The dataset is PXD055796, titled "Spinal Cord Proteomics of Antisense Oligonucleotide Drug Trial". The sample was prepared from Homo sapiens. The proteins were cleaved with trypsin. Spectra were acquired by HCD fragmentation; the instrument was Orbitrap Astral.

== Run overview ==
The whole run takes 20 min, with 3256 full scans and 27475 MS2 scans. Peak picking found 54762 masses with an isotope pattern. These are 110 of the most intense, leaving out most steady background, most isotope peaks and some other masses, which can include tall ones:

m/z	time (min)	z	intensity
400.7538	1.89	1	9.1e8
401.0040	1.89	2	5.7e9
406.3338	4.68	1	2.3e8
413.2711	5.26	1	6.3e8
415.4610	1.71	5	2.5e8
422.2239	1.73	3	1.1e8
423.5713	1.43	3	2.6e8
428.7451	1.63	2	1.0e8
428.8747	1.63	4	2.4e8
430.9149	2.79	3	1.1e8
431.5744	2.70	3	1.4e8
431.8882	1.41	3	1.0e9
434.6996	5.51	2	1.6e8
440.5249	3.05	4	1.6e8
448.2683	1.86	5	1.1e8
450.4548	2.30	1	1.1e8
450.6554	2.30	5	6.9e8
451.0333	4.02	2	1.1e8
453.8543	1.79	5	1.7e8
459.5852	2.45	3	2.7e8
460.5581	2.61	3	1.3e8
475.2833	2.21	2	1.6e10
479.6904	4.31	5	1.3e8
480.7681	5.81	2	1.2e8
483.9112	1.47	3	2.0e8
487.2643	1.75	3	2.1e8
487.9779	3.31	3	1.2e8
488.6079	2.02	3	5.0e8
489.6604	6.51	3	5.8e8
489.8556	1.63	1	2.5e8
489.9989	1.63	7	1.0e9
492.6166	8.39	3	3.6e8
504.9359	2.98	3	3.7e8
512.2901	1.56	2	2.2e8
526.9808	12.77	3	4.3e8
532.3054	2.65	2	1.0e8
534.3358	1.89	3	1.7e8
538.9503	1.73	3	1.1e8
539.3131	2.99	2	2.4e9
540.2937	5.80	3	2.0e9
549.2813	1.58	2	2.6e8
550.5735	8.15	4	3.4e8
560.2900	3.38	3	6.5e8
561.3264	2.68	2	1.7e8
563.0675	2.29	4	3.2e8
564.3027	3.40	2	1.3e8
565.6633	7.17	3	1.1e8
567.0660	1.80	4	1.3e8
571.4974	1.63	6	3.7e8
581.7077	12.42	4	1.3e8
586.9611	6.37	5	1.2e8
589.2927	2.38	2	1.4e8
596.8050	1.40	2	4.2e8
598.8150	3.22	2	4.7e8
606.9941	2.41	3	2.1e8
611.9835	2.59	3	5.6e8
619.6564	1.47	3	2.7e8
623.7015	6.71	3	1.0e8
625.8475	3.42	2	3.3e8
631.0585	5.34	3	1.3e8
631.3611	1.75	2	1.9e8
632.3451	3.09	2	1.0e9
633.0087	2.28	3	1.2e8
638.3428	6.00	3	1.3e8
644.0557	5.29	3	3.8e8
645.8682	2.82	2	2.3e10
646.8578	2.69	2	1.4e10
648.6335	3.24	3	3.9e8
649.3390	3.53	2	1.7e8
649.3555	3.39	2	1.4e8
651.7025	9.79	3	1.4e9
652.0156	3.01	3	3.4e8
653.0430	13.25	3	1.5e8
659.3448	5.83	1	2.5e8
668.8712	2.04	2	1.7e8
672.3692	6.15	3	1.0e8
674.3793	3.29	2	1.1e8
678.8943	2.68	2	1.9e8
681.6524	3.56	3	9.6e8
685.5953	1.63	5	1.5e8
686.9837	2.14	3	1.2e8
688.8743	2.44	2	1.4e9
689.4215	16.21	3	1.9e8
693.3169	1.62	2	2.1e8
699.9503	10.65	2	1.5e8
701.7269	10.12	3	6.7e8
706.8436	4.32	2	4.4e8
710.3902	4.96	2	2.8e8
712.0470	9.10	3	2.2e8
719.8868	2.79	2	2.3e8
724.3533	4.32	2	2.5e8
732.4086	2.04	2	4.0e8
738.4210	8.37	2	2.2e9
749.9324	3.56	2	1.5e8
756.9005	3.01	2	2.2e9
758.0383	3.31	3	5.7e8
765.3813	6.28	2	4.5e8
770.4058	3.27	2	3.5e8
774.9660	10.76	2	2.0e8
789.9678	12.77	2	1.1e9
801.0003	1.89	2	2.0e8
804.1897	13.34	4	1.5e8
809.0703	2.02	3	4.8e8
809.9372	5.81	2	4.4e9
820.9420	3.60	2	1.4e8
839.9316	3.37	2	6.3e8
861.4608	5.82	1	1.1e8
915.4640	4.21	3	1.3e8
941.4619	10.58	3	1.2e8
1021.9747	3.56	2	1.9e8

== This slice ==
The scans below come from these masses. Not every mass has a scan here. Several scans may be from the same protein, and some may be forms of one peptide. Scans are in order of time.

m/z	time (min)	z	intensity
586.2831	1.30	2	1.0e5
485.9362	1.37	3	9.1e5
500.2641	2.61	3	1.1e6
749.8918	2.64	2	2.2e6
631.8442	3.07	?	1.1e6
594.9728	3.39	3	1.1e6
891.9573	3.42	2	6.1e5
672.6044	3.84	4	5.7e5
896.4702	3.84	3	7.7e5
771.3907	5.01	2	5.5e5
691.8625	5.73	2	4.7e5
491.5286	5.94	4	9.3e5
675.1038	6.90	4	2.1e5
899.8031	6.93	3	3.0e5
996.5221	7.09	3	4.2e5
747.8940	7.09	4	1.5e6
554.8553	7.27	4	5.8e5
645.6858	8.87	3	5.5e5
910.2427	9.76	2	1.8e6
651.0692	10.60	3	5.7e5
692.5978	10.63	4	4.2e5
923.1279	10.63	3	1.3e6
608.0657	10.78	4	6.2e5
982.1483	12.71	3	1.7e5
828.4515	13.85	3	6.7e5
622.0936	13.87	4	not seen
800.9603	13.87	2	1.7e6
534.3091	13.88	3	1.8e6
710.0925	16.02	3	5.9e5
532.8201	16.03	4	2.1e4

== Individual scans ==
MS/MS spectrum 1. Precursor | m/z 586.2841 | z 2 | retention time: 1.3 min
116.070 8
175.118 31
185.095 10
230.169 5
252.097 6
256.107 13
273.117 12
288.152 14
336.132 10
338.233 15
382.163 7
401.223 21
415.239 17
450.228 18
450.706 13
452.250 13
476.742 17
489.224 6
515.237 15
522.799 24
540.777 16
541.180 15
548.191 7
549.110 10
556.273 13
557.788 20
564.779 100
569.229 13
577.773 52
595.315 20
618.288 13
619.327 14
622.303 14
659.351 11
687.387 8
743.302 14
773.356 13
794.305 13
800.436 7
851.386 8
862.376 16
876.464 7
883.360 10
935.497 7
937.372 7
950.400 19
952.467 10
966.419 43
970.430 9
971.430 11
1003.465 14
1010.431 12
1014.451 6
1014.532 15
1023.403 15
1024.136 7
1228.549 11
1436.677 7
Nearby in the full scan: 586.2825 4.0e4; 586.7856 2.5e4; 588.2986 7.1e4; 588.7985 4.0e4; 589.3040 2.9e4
Best hit: unassigned

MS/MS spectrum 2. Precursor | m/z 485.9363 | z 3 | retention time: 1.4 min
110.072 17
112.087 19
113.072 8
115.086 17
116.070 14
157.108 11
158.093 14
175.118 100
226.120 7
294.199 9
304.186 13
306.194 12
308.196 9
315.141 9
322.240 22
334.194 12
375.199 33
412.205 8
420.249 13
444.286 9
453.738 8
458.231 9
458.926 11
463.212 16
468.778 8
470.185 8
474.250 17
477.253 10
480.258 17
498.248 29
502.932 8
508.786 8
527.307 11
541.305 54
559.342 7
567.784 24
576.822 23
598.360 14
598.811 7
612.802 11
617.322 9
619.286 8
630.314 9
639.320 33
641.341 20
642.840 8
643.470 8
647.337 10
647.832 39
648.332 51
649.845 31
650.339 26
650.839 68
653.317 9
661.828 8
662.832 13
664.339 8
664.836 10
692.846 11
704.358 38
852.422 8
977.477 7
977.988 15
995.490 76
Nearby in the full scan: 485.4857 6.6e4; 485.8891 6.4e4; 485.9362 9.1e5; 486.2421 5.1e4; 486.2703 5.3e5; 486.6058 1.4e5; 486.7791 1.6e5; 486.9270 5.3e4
Best hit: [TMTpro]-RPGHSLEAER - high, 99%
Protein: Huntingtin-interacting protein 1-related protein (HIP1R, O75146)
Annotated peaks:
imm(H): 110.072
imm(R-NH3): 112.087
y1-H2O: 157.108
y1-NH3: 158.093
y1: 175.118
b3^2: 308.196
y3: 375.199
y7-H2O^2: 412.205
b5^2: 420.249
precursor-NH3^3: 480.258
y9^2: 498.248
b7^2: 541.305
b8^2: 576.822
b3-NH3: 598.360
y5: 617.322
b9^2: 641.341
y6: 704.358
y9-H2O: 977.477
y9: 995.490

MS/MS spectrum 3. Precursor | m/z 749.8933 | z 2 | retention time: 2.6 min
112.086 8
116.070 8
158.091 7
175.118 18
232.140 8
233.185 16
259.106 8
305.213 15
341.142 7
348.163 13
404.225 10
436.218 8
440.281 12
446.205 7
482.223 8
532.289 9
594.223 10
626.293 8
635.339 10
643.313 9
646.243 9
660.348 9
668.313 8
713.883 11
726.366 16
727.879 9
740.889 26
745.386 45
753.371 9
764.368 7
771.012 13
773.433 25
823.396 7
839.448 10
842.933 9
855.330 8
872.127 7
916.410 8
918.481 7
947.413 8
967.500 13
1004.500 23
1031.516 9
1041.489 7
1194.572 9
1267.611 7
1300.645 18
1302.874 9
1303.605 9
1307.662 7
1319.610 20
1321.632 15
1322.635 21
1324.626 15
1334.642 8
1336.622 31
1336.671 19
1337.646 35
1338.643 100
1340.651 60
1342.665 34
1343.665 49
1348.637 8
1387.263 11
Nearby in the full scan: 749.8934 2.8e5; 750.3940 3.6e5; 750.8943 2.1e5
Best hit: [TMTpro]-YEELQQTAGR - high, 99%
Protein: Keratin, type II cytoskeletal 5 (KRT5, P13647) (or a close relative), a common contaminant
Annotated peaks:
imm(R-NH3): 112.086
y1-NH3: 158.091
y1: 175.118
y2: 232.140
whole tag: 305.213
y4: 404.225
a1: 440.281
y5: 532.289
y6-NH3: 643.313
y6: 660.348
b3: 726.366
precursor-H2O^2: 740.889
y7: 773.433
b4: 839.448
b5: 967.500
y9: 1031.516
b9-NH3: 1307.662

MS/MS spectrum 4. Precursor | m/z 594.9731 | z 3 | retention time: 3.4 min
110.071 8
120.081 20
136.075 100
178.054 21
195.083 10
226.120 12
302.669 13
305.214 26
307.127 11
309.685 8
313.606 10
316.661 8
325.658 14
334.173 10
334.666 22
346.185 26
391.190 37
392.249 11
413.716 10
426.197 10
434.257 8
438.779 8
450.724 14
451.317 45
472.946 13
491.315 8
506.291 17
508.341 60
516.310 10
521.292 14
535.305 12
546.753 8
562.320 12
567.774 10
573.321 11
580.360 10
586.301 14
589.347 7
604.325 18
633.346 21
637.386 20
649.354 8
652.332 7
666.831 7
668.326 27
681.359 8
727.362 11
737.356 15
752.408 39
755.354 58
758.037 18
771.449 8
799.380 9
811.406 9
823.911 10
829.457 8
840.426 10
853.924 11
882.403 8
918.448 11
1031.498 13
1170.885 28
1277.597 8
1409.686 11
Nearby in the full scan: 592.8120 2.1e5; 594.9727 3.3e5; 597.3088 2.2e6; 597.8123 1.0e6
Best hit: [TMTpro]-SEM[Oxidation]SYIDGEK[TMTpro] - high, 99%
Protein: Sorbin and SH3 domain-containing protein 1 (SORBS1, Q9BX66)
Annotated peaks:
imm(Y): 136.075
whole tag: 305.214
b1: 392.249
y1: 451.317
b2: 521.292
y2: 580.360
b3-CH4SO: 604.325
y3: 637.386
b3: 668.326
a4: 727.362
b4-H2O: 737.356
y4: 752.408
b4: 755.354
b6: 1031.498

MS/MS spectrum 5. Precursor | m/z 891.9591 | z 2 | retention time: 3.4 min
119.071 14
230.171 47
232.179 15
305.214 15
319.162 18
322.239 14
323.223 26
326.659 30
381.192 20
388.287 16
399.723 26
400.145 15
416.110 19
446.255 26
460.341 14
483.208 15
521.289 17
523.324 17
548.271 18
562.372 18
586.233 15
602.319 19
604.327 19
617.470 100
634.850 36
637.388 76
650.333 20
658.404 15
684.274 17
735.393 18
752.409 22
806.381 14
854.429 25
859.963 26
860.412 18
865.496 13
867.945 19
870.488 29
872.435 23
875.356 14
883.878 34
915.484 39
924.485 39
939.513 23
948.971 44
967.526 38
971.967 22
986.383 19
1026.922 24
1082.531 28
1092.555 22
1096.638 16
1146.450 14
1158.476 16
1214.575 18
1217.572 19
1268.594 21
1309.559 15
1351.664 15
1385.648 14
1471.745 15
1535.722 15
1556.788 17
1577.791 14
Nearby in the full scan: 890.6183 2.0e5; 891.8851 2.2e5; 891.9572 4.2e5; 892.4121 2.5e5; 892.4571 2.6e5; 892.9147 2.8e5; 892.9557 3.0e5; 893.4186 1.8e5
Same neutral mass as scan 4, in a different charge state and at about the same time. The peaks in common include that scan's b2, y3 and y4.
Best hit: [TMTpro]-SEM[Oxidation]SYIDGEK[TMTpro] - fairly high, 90%
Protein: Sorbin and SH3 domain-containing protein 1 (SORBS1, Q9BX66)
Annotated peaks:
whole tag: 305.214
b2: 521.289
b3-CH4SO: 604.327
y3: 637.388
y4-NH3: 735.393
y4: 752.409
precursor-CH4SO^2: 859.963
y5: 865.496
b7-CH4SO: 1082.531
b9-CH4SO: 1268.594

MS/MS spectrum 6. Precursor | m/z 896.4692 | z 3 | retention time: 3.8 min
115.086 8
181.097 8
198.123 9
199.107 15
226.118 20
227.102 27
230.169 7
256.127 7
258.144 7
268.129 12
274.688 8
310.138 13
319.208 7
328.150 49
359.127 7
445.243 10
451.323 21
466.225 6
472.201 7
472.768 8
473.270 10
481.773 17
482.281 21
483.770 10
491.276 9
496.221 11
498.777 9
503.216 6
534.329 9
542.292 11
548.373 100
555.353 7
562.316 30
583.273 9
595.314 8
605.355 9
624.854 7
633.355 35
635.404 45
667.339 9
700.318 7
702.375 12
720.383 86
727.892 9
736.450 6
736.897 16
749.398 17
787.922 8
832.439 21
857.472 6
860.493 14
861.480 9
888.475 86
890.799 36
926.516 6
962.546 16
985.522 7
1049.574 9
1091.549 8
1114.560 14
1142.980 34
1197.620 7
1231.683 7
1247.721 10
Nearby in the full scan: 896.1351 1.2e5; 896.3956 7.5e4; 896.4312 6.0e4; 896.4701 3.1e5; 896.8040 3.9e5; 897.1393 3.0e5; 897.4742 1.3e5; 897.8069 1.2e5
Best hit: [TMTpro]-EGAASPAPETPQPTSPETSPK[TMTpro] - high, 99%
Protein: Coiled-coil domain-containing protein 9 (CCDC9, Q9Y3X0)
Annotated peaks:
internal-TP-H2O: 181.097
internal-PQ-CO: 198.123
internal-TP: 199.107
internal-PQ: 226.118
internal-PE: 227.102
internal-ASP: 256.127
y2^2: 274.688
internal-PET-H2O: 310.138
internal-PET: 328.150
y1: 451.323
y6-H2O^2: 472.768
b2-H2O: 473.270
y6^2: 481.773
b2: 491.276
a3: 534.329
y2: 548.373
b3: 562.316
a4: 605.355
b4: 633.355
y3: 635.404
b5-H2O: 702.375
b5: 720.383
y11-H2O^2: 727.892
y4: 736.450
y11^2: 736.897
b7: 888.475
precursor-NH3^3: 890.799
y6: 962.546
b8: 985.522
y7: 1049.574
b9: 1114.560
b10-H2O: 1197.620

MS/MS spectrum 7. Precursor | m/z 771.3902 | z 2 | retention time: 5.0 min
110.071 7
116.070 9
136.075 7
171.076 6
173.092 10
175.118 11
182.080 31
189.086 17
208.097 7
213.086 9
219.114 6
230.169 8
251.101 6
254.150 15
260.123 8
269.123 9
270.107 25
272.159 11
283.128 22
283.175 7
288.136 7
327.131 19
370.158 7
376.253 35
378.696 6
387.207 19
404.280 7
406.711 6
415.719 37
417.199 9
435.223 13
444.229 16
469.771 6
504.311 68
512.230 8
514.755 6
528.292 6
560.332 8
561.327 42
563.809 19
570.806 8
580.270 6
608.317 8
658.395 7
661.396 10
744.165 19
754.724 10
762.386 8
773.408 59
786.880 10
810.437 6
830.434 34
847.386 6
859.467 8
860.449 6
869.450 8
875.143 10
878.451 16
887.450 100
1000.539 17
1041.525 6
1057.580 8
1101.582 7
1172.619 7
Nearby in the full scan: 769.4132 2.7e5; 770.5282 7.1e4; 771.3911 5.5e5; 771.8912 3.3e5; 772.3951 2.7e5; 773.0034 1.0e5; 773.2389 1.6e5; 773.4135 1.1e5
Best hit: [TMTpro]-AQGPDGGLTASTY - high, 99%
Protein: Nicotinate phosphoribosyltransferase (NAPRT, Q6XQN6)
Annotated peaks:
imm(Y): 136.075
internal-ST-H2O: 171.076
internal-TA: 173.092
y1: 182.080
internal-ST: 189.086
internal-PD: 213.086
internal-GLT-H2O: 254.150
internal-TAS: 260.123
internal-GPD: 270.107
internal-GLT: 272.159
y2: 283.128
internal-GPDG: 327.131
y3: 370.158
b1: 376.253
b2: 504.311
b3: 561.327
b4: 658.395
precursor-H2O^2: 762.386
b5: 773.408
b6: 830.434
b7-H2O: 869.450
b7: 887.450
b8: 1000.539
b9: 1101.582
b10: 1172.619

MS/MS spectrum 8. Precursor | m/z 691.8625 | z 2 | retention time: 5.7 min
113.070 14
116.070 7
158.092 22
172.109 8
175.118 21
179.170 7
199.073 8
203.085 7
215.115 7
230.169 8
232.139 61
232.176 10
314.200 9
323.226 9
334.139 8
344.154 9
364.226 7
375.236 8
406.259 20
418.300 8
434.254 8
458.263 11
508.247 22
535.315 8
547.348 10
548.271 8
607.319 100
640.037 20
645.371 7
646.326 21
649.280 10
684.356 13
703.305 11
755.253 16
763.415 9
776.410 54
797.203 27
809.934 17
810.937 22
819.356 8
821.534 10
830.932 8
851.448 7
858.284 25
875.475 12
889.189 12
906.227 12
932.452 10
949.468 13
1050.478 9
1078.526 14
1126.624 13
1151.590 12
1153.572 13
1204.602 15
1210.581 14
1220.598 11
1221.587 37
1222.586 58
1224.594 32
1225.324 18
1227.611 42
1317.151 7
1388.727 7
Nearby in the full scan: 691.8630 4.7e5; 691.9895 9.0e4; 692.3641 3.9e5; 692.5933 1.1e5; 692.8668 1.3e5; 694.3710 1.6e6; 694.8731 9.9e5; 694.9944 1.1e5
Best hit: [TMTpro]-EINDVFEGR - high, 99%
Protein: Alpha-catulin (CTNNAL1, Q9UBT7)
Annotated peaks:
y1-NH3: 158.092
y1: 175.118
y2-NH3: 215.115
y2: 232.139
internal-FEG: 334.139
y3-NH3: 344.154
a1: 406.259
b1: 434.254
y4: 508.247
y5: 607.319
b4: 776.410
y7-NH3: 819.356
b5: 875.475
y8-NH3: 932.452
y8: 949.468
b7: 1151.590

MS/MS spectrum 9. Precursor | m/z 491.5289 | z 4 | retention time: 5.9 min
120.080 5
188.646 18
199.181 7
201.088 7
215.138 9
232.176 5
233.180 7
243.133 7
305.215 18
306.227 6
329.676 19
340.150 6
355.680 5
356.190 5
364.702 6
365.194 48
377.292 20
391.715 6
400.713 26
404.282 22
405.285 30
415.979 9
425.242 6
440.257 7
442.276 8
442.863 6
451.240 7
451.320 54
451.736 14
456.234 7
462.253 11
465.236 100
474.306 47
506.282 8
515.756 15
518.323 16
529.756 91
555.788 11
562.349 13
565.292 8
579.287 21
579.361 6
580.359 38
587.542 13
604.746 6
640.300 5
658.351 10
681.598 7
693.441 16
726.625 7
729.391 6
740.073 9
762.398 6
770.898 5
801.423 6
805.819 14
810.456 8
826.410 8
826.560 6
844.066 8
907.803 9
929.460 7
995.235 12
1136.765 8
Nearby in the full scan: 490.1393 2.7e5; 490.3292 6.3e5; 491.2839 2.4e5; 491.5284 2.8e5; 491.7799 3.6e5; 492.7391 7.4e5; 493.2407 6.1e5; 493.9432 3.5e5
Best hit: [TMTpro]-HTDAAEEVLLEK[TMTpro] - high, 99%
Protein: 3-hydroxyisobutyryl-CoA hydrolase, mitochondrial (HIBCH, Q6NVY1)
Annotated peaks:
internal-AE: 201.088
internal-LE-CO: 215.138
internal-LE: 243.133
whole tag: 305.215
b3^2: 329.676
b4-H2O^2: 356.190
b4^2: 365.194
b5-H2O^2: 391.715
b5^2: 400.713
b1: 442.276
y1: 451.320
b6-H2O^2: 456.234
b6^2: 465.236
b7^2: 529.756
y2-H2O: 562.349
b8^2: 579.287
y2: 580.359
b3: 658.351
y3: 693.441
b4: 729.391
b6: 929.460

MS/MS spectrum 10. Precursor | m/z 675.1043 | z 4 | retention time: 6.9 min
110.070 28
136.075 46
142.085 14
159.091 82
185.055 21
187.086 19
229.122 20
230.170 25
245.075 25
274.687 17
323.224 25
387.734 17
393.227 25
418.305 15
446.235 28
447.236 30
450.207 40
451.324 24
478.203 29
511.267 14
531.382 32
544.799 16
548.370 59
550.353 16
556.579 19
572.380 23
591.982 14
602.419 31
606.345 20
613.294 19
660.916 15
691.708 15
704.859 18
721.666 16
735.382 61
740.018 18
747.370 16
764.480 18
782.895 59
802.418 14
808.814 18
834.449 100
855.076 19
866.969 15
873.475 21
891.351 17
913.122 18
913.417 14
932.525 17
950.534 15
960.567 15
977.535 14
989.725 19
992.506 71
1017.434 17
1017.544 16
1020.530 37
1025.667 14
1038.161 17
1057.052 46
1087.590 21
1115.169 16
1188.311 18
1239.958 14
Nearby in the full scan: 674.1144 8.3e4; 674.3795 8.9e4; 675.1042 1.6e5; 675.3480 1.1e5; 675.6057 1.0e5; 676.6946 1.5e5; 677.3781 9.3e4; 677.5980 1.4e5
Best hit: [TMTpro]-ATEEVWIPGEGHPESPEPK[TMTpro] - high, 99%
Protein: Nestin (NES, P48681)
Annotated peaks:
imm(H): 110.070
imm(W): 159.091
y2^2: 274.687
y4^2: 387.734
y1: 451.324
internal-PGEGH: 478.203
y2: 548.370
b3: 606.345
b4: 735.382
y12^2: 782.895
b5: 834.449
b6: 1020.530
y7: 1087.590

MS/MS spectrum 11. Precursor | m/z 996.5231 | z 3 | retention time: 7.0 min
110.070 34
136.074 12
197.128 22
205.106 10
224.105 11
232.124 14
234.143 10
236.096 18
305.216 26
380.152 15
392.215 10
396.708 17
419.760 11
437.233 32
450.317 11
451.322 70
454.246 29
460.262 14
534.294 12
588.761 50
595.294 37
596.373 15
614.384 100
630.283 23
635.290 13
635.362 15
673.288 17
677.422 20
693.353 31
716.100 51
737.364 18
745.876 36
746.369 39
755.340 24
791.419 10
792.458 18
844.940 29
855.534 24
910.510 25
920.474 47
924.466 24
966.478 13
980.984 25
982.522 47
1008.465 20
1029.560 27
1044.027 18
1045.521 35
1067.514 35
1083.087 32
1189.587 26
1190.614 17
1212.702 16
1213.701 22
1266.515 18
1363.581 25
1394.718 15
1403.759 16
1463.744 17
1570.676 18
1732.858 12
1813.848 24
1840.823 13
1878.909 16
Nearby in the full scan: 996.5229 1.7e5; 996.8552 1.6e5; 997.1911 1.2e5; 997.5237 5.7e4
Best hit: [TMTpro]-RESDGAPGDLTSLEN[Deamidated]ERQIYK[TMTpro] - low, 45%; alternatively [TMTpro]-RESDGAPGDLTSLENERQIYK[TMTpro] isolated at M+1 - very low, 20%; alternatively [TMTpro]-RESDGAPGDLTSLENERQ[Deamidated]IYK[TMTpro] - very low, 15%
The 1 Da shift has two readings: isotope or deamidation.
Protein: Sorbin and SH3 domain-containing protein 1 (SORBS1, Q9BX66), if the peptide is right
Annotated peaks (best match):
imm(Y): 136.074
whole tag: 305.216
b4^2: 396.708
y4-NH3^2: 419.760
y1: 451.322
b9^2: 595.294
y2-H2O: 596.373
y2: 614.384
b11-H2O^2: 693.353
b12-NH3^2: 737.364
b12^2: 745.876
y4: 855.534
b6: 920.474
b15^2: 924.466
b9: 1189.587
y19-H2O^2: 1190.614
b14: 1732.858

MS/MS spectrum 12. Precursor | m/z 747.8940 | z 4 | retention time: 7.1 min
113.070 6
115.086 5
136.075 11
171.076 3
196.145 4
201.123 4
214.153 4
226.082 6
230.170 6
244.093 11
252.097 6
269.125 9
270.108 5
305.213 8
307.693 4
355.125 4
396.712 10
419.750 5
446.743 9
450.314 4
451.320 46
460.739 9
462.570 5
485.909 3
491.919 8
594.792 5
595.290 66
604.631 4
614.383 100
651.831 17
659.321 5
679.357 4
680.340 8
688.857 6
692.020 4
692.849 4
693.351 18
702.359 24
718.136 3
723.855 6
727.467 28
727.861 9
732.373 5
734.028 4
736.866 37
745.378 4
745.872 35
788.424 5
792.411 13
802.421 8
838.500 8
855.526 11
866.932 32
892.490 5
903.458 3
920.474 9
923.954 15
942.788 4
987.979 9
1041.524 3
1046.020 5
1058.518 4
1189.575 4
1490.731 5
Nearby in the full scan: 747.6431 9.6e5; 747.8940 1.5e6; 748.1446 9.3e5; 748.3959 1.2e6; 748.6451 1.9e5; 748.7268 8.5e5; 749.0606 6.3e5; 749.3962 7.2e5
Best hit: [TMTpro]-RESDGAPGDLTSLENERQ[Deamidated]IYK[TMTpro] isolated at M+1 - low, 45%; alternatively [TMTpro]-RESDGAPGDLTSLEN[Deamidated]ERQIYK[TMTpro] isolated at M+1 - very low, 30%; alternatively [TMTpro]-RESDGAPGDLTSLENERQIYK[TMTpro] isolated at M+2 - very low, 15%
The 1 Da shift has two readings: isotope or deamidation.
Protein: Sorbin and SH3 domain-containing protein 1 (SORBS1, Q9BX66)
Annotated peaks (best match):
imm(Y): 136.075
internal-SL: 201.123
internal-EN-H2O: 226.082
internal-EN: 244.093
internal-PGD: 270.108
whole tag: 305.213
y2^2: 307.693
b4^2: 396.712
y1: 451.320
b6^2: 460.739
b9^2: 595.290
y2: 614.383
b10^2: 651.831
b11-H2O^2: 693.351
b11^2: 702.359
y3: 727.467
b12-H2O^2: 736.866
b12^2: 745.872
b4: 792.411
b13^2: 802.421
y4-H2O: 838.500
b14^2: 866.932
b6-NH3: 903.458
b6: 920.474
b15^2: 923.954
b9: 1189.575
b12: 1490.731

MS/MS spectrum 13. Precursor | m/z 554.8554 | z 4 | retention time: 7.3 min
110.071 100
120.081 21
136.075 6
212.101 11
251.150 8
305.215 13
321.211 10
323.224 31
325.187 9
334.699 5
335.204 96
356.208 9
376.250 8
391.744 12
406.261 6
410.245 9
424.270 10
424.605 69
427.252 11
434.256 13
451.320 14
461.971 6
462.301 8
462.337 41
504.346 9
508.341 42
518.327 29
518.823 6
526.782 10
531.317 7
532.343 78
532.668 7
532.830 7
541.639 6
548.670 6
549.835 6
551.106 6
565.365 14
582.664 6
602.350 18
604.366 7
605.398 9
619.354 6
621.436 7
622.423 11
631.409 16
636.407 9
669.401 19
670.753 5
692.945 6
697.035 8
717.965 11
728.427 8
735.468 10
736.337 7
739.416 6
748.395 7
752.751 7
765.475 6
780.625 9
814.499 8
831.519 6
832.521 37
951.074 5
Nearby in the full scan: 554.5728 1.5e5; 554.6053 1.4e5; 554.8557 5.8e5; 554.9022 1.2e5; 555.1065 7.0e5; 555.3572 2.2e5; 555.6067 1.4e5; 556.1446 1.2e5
Best hit: unknown

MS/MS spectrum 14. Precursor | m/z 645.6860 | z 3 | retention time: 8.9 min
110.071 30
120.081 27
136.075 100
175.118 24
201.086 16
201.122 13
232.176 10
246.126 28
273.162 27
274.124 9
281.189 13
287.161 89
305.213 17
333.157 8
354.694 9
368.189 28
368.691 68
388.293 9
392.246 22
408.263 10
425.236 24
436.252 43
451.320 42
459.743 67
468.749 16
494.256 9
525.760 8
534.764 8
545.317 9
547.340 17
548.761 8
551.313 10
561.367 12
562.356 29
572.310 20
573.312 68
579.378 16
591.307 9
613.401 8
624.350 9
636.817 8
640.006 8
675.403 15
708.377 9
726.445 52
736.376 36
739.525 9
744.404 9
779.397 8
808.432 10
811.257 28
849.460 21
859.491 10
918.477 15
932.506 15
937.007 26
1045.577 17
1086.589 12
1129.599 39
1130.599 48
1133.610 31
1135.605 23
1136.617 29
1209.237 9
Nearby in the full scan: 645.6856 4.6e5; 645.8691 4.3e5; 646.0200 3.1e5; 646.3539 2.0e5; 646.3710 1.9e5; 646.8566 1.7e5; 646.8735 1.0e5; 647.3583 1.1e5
Best hit: [TMTpro]-MHYISC[Carbamidomethyl]IFQK[TMTpro] - high, 99%
Protein: Ankyrin repeat and MYND domain-containing protein 2 (ANKMY2, Q8IV38)
Annotated peaks:
imm(H): 110.071
imm(F): 120.081
imm(Y): 136.075
internal-IS: 201.122
internal-C[Carbamidomethyl]I-CO: 246.126
internal-C[Carbamidomethyl]I: 274.124
b2^2: 287.161
whole tag: 305.213
b3^2: 368.691
a1: 408.263
b4^2: 425.236
b1: 436.252
y1: 451.320
b5-H2O^2: 459.743
b5^2: 468.749
a2: 545.317
b6^2: 548.761
y2-H2O: 561.367
y2-NH3: 562.356
b2: 573.312
y2: 579.378
precursor-NH3^3: 640.006
a3: 708.377
y3: 726.445
b3: 736.376
b4: 849.460
b5-H2O: 918.477
y6: 1086.589

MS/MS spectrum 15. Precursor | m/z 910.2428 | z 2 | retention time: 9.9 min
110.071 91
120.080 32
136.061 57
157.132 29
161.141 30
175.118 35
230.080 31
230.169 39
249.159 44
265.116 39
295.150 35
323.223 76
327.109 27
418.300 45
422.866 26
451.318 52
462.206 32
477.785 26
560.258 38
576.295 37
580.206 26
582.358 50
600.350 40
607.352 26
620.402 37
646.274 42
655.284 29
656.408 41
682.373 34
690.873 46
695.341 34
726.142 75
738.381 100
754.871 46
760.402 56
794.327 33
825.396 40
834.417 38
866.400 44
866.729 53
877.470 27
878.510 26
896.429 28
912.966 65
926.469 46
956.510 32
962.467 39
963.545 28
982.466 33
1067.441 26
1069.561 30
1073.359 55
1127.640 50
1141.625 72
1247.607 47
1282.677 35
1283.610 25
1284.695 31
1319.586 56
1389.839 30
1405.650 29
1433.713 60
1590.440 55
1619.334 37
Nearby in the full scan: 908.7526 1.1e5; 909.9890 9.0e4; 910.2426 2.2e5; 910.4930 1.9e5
Best hit: unidentified

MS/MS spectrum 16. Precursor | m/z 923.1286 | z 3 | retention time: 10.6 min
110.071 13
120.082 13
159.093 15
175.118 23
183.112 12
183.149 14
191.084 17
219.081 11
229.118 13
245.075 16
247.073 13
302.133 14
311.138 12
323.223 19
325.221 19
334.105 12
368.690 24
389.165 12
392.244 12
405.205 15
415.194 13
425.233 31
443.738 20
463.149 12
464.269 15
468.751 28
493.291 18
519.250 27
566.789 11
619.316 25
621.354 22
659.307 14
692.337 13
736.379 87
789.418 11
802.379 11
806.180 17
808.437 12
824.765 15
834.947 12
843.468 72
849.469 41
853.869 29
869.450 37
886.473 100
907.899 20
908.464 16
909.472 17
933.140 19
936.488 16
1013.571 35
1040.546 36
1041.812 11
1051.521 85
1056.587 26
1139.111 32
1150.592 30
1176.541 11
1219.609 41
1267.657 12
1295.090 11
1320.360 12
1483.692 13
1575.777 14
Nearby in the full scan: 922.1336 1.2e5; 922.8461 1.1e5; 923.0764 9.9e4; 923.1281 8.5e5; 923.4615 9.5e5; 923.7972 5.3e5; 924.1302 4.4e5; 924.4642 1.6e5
Best hit: [TMTpro]-STQDLSDVSMDEVGIPLR[Deamidated]NTER - fairly high, 90%
Protein: Sorbin and SH3 domain-containing protein 1 (SORBS1, Q9BX66)
Annotated peaks:
y1: 175.118
internal-SM-CO: 191.084
internal-SM: 219.081
internal-DL: 229.118
internal-DE: 245.075
internal-MD: 247.073
internal-SDV: 302.133
internal-SMD: 334.105
internal-SDVS: 389.165
b1: 392.244
y3: 405.205
y7^2: 443.738
internal-SMDE: 463.149
b2: 493.291
y4: 519.250
b3: 621.354
y5-NH3: 659.307
b4: 736.379
y6: 789.418
b5: 849.469
y7-NH3: 869.450
y7: 886.473
b6: 936.488
b7: 1051.521
y9: 1056.587
b8: 1150.592
b9-H2O: 1219.609
y11-NH3: 1267.657
b11: 1483.692

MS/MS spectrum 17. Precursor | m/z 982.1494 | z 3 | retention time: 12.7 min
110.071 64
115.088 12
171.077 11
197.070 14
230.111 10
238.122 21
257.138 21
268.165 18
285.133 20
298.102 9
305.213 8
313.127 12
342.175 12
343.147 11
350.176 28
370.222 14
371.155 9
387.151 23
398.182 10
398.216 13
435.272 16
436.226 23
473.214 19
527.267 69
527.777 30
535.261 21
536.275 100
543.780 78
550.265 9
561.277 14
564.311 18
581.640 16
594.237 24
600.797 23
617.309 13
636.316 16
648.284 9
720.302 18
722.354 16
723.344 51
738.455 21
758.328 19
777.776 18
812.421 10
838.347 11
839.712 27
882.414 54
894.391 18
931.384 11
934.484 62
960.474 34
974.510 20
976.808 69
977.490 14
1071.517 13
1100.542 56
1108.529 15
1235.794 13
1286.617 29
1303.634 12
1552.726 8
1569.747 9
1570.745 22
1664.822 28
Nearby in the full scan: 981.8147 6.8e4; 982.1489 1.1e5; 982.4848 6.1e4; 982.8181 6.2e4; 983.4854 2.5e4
Best hit: [TMTpro]-DSESPRHFIPADYLESTEEFIR isolated at M+2 - low, 45%
Protein: Sorbin and SH3 domain-containing protein 1 (SORBS1, Q9BX66), if the peptide is right
Annotated peaks:
imm(H): 110.071
whole tag: 305.213
y3: 435.272
y4: 564.311
b3: 636.316
b4: 723.344
y10: 1286.617
y13-NH3: 1552.726
y13: 1569.747
y13 isotope: 1570.745
y14-H2O: 1664.822

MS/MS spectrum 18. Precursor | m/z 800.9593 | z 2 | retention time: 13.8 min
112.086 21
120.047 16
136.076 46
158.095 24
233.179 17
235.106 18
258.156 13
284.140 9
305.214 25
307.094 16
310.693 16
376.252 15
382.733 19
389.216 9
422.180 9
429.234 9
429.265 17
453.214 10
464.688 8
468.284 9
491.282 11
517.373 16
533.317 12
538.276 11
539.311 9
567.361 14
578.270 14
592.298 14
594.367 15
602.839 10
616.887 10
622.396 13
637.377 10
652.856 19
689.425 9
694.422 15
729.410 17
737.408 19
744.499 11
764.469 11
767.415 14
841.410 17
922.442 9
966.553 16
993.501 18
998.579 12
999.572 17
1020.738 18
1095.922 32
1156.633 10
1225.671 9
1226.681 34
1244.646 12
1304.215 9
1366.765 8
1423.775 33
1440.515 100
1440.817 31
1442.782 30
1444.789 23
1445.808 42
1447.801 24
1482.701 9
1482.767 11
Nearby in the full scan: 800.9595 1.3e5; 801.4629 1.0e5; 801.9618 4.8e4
Best hit: [TMTpro]-AAFVAYALAFPR - fairly high, 90%
Protein: Nicotinate phosphoribosyltransferase (NAPRT, Q6XQN6)
Annotated peaks:
imm(Y): 136.076
y1-NH3: 158.095
b1: 376.252
b3: 594.367
b5: 764.469
b7: 998.579
y11: 1225.671

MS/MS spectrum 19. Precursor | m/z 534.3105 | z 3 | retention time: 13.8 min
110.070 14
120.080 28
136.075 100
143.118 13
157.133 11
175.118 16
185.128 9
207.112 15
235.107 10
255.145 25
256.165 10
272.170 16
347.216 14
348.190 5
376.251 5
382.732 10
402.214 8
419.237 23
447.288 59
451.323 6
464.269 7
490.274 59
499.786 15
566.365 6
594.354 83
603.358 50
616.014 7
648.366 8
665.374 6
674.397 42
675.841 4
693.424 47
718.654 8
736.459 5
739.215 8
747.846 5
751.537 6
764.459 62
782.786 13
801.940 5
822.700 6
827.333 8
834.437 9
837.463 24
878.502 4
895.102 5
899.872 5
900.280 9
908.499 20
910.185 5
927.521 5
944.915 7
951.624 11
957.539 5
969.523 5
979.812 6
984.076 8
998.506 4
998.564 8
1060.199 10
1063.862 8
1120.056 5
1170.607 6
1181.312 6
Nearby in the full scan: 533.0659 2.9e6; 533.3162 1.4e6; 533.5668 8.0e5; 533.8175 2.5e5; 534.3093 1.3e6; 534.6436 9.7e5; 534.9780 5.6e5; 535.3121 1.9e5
Same neutral mass as scan 18, in a different charge state and at about the same time. Recurring here: that scan's b1, b3, b5 and b7.
Best hit: [TMTpro]-AAFVAYALAFPR - high, 99%
Protein: Nicotinate phosphoribosyltransferase (NAPRT, Q6XQN6)
Annotated peaks:
imm(F): 120.080
imm(Y): 136.075
internal-AL-CO: 157.133
y1: 175.118
internal-AL: 185.128
internal-AY-CO: 207.112
internal-AY: 235.107
y2-NH3: 255.145
internal-ALA: 256.165
y2: 272.170
internal-YAL: 348.190
b1: 376.251
y3-NH3: 402.214
y3: 419.237
b2: 447.288
y4: 490.274
a3: 566.365
b3: 594.354
y5: 603.358
y6: 674.397
b4: 693.424
b5: 764.459
y7: 837.463
y8: 908.499
b6: 927.521
b7: 998.564

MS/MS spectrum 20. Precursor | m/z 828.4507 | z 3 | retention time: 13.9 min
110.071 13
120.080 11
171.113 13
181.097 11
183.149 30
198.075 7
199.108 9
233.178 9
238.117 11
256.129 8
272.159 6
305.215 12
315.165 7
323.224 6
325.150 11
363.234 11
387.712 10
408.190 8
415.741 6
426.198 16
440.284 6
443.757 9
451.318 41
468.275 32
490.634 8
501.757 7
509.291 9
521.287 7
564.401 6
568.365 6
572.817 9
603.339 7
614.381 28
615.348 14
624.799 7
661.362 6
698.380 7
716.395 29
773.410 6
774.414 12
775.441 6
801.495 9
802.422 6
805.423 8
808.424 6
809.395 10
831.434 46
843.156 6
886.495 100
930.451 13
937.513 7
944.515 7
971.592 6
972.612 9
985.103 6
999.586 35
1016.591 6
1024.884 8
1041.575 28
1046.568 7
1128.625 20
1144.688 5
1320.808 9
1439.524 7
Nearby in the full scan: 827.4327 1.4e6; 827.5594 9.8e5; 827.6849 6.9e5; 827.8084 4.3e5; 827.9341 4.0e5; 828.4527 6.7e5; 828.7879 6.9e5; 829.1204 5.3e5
Best hit: [TMTpro]-YFTLGLPTGSTPLGC[Carbamidomethyl]YK[TMTpro] - high, 99%
Protein: Glucosamine-6-phosphate deaminase 2 (GNPDA2, Q8TDQ7) (or a close relative)
Annotated peaks:
imm(F): 120.080
internal-LG: 171.113
internal-PT-H2O: 181.097
internal-PT: 199.108
internal-PTG-H2O: 238.117
internal-PTG: 256.129
internal-TLG: 272.159
whole tag: 305.215
y3^2: 387.712
a1: 440.284
y1: 451.318
b1: 468.275
y6^2: 521.287
y2: 614.381
b2: 615.348
b3-H2O: 698.380
b3: 716.395
y3: 774.414
y4: 831.434
b5: 886.495
y5: 944.515
a6: 971.592
b6: 999.586
y6: 1041.575

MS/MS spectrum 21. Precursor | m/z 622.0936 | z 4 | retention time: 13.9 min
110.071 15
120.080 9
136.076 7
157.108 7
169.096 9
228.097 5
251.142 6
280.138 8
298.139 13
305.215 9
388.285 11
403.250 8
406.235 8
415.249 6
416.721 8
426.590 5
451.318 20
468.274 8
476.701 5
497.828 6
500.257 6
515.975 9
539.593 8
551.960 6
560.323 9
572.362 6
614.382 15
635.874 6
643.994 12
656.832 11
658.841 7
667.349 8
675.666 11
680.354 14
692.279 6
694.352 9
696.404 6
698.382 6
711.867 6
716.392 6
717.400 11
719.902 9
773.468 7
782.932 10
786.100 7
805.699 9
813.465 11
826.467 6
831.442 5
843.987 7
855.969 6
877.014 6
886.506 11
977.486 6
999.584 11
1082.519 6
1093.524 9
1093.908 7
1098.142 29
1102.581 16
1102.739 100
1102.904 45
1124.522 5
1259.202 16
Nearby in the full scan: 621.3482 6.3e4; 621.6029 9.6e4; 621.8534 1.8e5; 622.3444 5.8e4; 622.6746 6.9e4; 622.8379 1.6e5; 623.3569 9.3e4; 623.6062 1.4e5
Best hit: [TMTpro]-YFTLGLPTGSTPLGC[Carbamidomethyl]YK[TMTpro] isolated at M+2 - high, 99%
Protein: Glucosamine-6-phosphate deaminase 2 (GNPDA2, Q8TDQ7) (or a close relative)
Annotated peaks:
imm(F): 120.080
imm(Y): 136.076
whole tag: 305.215
y1: 451.318
b1: 468.274
y2: 614.382
y10^2: 694.352
b3-H2O: 698.382
b3: 716.392
b3 isotope: 717.400
y4: 831.442
b5: 886.506
b6: 999.584

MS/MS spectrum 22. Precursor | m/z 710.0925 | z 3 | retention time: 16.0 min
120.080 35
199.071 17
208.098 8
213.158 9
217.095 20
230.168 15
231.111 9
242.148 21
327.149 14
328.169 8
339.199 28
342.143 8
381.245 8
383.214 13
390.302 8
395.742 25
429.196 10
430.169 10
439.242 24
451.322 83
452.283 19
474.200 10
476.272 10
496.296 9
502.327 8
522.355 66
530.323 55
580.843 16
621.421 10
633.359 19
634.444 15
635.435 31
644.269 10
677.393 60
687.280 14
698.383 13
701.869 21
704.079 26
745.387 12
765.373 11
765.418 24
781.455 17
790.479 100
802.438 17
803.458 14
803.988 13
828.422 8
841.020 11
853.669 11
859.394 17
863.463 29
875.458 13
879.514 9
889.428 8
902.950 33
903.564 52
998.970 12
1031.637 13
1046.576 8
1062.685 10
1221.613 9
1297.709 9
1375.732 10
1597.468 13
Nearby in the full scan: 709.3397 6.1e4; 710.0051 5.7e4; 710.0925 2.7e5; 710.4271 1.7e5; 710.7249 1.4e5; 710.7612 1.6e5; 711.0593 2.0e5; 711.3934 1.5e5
Best hit: [TMTpro]-PQFLLQFSEVLAK[TMTpro] - high, 99%
Protein: Proline dehydrogenase 1, mitochondrial (PRODH, O43272)
Annotated peaks:
imm(F): 120.080
internal-VL: 213.158
internal-LQ: 242.148
y1: 451.322
a2: 502.327
y2: 522.355
b2: 530.323
y3: 635.435
b3: 677.393
precursor-H2O^3: 704.079
b4: 790.479
b5: 903.564
b6: 1031.637

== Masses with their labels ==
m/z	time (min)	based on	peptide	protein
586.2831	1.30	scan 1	unlabelled	-
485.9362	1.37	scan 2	[TMTpro]-RPGHSLEAER	HIP1R
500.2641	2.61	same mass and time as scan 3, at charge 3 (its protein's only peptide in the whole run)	[TMTpro]-YEELQQTAGR	KRT5 (or a close relative), a contaminant (rests on one peptide)
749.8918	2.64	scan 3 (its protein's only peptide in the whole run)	[TMTpro]-YEELQQTAGR	KRT5 (or a close relative), a contaminant (rests on one peptide)
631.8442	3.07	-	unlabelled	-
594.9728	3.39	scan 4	[TMTpro]-SEM[Oxidation]SYIDGEK[TMTpro]	SORBS1
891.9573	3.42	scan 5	[TMTpro]-SEM[Oxidation]SYIDGEK[TMTpro]	SORBS1
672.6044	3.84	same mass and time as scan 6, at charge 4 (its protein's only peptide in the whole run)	[TMTpro]-EGAASPAPETPQPTSPETSPK[TMTpro]	CCDC9 (rests on one peptide)
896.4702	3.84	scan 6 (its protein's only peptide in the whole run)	[TMTpro]-EGAASPAPETPQPTSPETSPK[TMTpro]	CCDC9 (rests on one peptide)
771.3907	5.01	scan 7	[TMTpro]-AQGPDGGLTASTY	NAPRT
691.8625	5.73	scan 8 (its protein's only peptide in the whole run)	[TMTpro]-EINDVFEGR	CTNNAL1 (rests on one peptide)
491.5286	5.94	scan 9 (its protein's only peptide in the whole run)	[TMTpro]-HTDAAEEVLLEK[TMTpro]	HIBCH (rests on one peptide)
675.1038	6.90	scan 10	[TMTpro]-ATEEVWIPGEGHPESPEPK[TMTpro]	NES
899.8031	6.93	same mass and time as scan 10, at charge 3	[TMTpro]-ATEEVWIPGEGHPESPEPK[TMTpro]	NES
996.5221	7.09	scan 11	[TMTpro]-RESDGAPGDLTSLEN[Deamidated]ERQIYK[TMTpro] (only a guess)	SORBS1, if the peptide is right
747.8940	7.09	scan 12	[TMTpro]-RESDGAPGDLTSLENERQ[Deamidated]IYK[TMTpro] isolated at M+1 (uncertain)	SORBS1
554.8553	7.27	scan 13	unlabelled	-
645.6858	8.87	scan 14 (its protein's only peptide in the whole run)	[TMTpro]-MHYISC[Carbamidomethyl]IFQK[TMTpro]	ANKMY2 (rests on one peptide)
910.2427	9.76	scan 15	unlabelled	-
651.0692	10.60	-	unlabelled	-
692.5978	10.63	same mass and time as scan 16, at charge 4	[TMTpro]-STQDLSDVSMDEVGIPLR[Deamidated]NTER	SORBS1
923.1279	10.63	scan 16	[TMTpro]-STQDLSDVSMDEVGIPLR[Deamidated]NTER	SORBS1
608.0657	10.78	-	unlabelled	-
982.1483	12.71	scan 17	[TMTpro]-DSESPRHFIPADYLESTEEFIR isolated at M+2 (only a guess)	SORBS1, if the peptide is right
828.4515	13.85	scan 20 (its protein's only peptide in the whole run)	[TMTpro]-YFTLGLPTGSTPLGC[Carbamidomethyl]YK[TMTpro]	GNPDA2 (or a close relative) (rests on one peptide)
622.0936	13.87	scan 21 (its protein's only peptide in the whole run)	[TMTpro]-YFTLGLPTGSTPLGC[Carbamidomethyl]YK[TMTpro] isolated at M+2	GNPDA2 (or a close relative) (rests on one peptide)
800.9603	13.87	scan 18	[TMTpro]-AAFVAYALAFPR	NAPRT
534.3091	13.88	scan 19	[TMTpro]-AAFVAYALAFPR	NAPRT
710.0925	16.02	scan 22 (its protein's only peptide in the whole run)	[TMTpro]-PQFLLQFSEVLAK[TMTpro]	PRODH (rests on one peptide)
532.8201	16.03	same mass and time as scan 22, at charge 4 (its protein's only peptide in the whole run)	[TMTpro]-PQFLLQFSEVLAK[TMTpro]	PRODH (rests on one peptide)

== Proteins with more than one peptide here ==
- Scans 4, 5, 12 and 16: 3 peptides of Sorbin and SH3 domain-containing protein 1 (SORBS1, Q9BX66). These scans cover residues 369-390, 481-490 and 663-683 of its 1292 residues. Scans 11 and 17 may belong here too.
- Scans 7, 18 and 19: 2 peptides of Nicotinate phosphoribosyltransferase (NAPRT, Q6XQN6). These scans cover residues 173-185 and 270-281 of its 538 residues.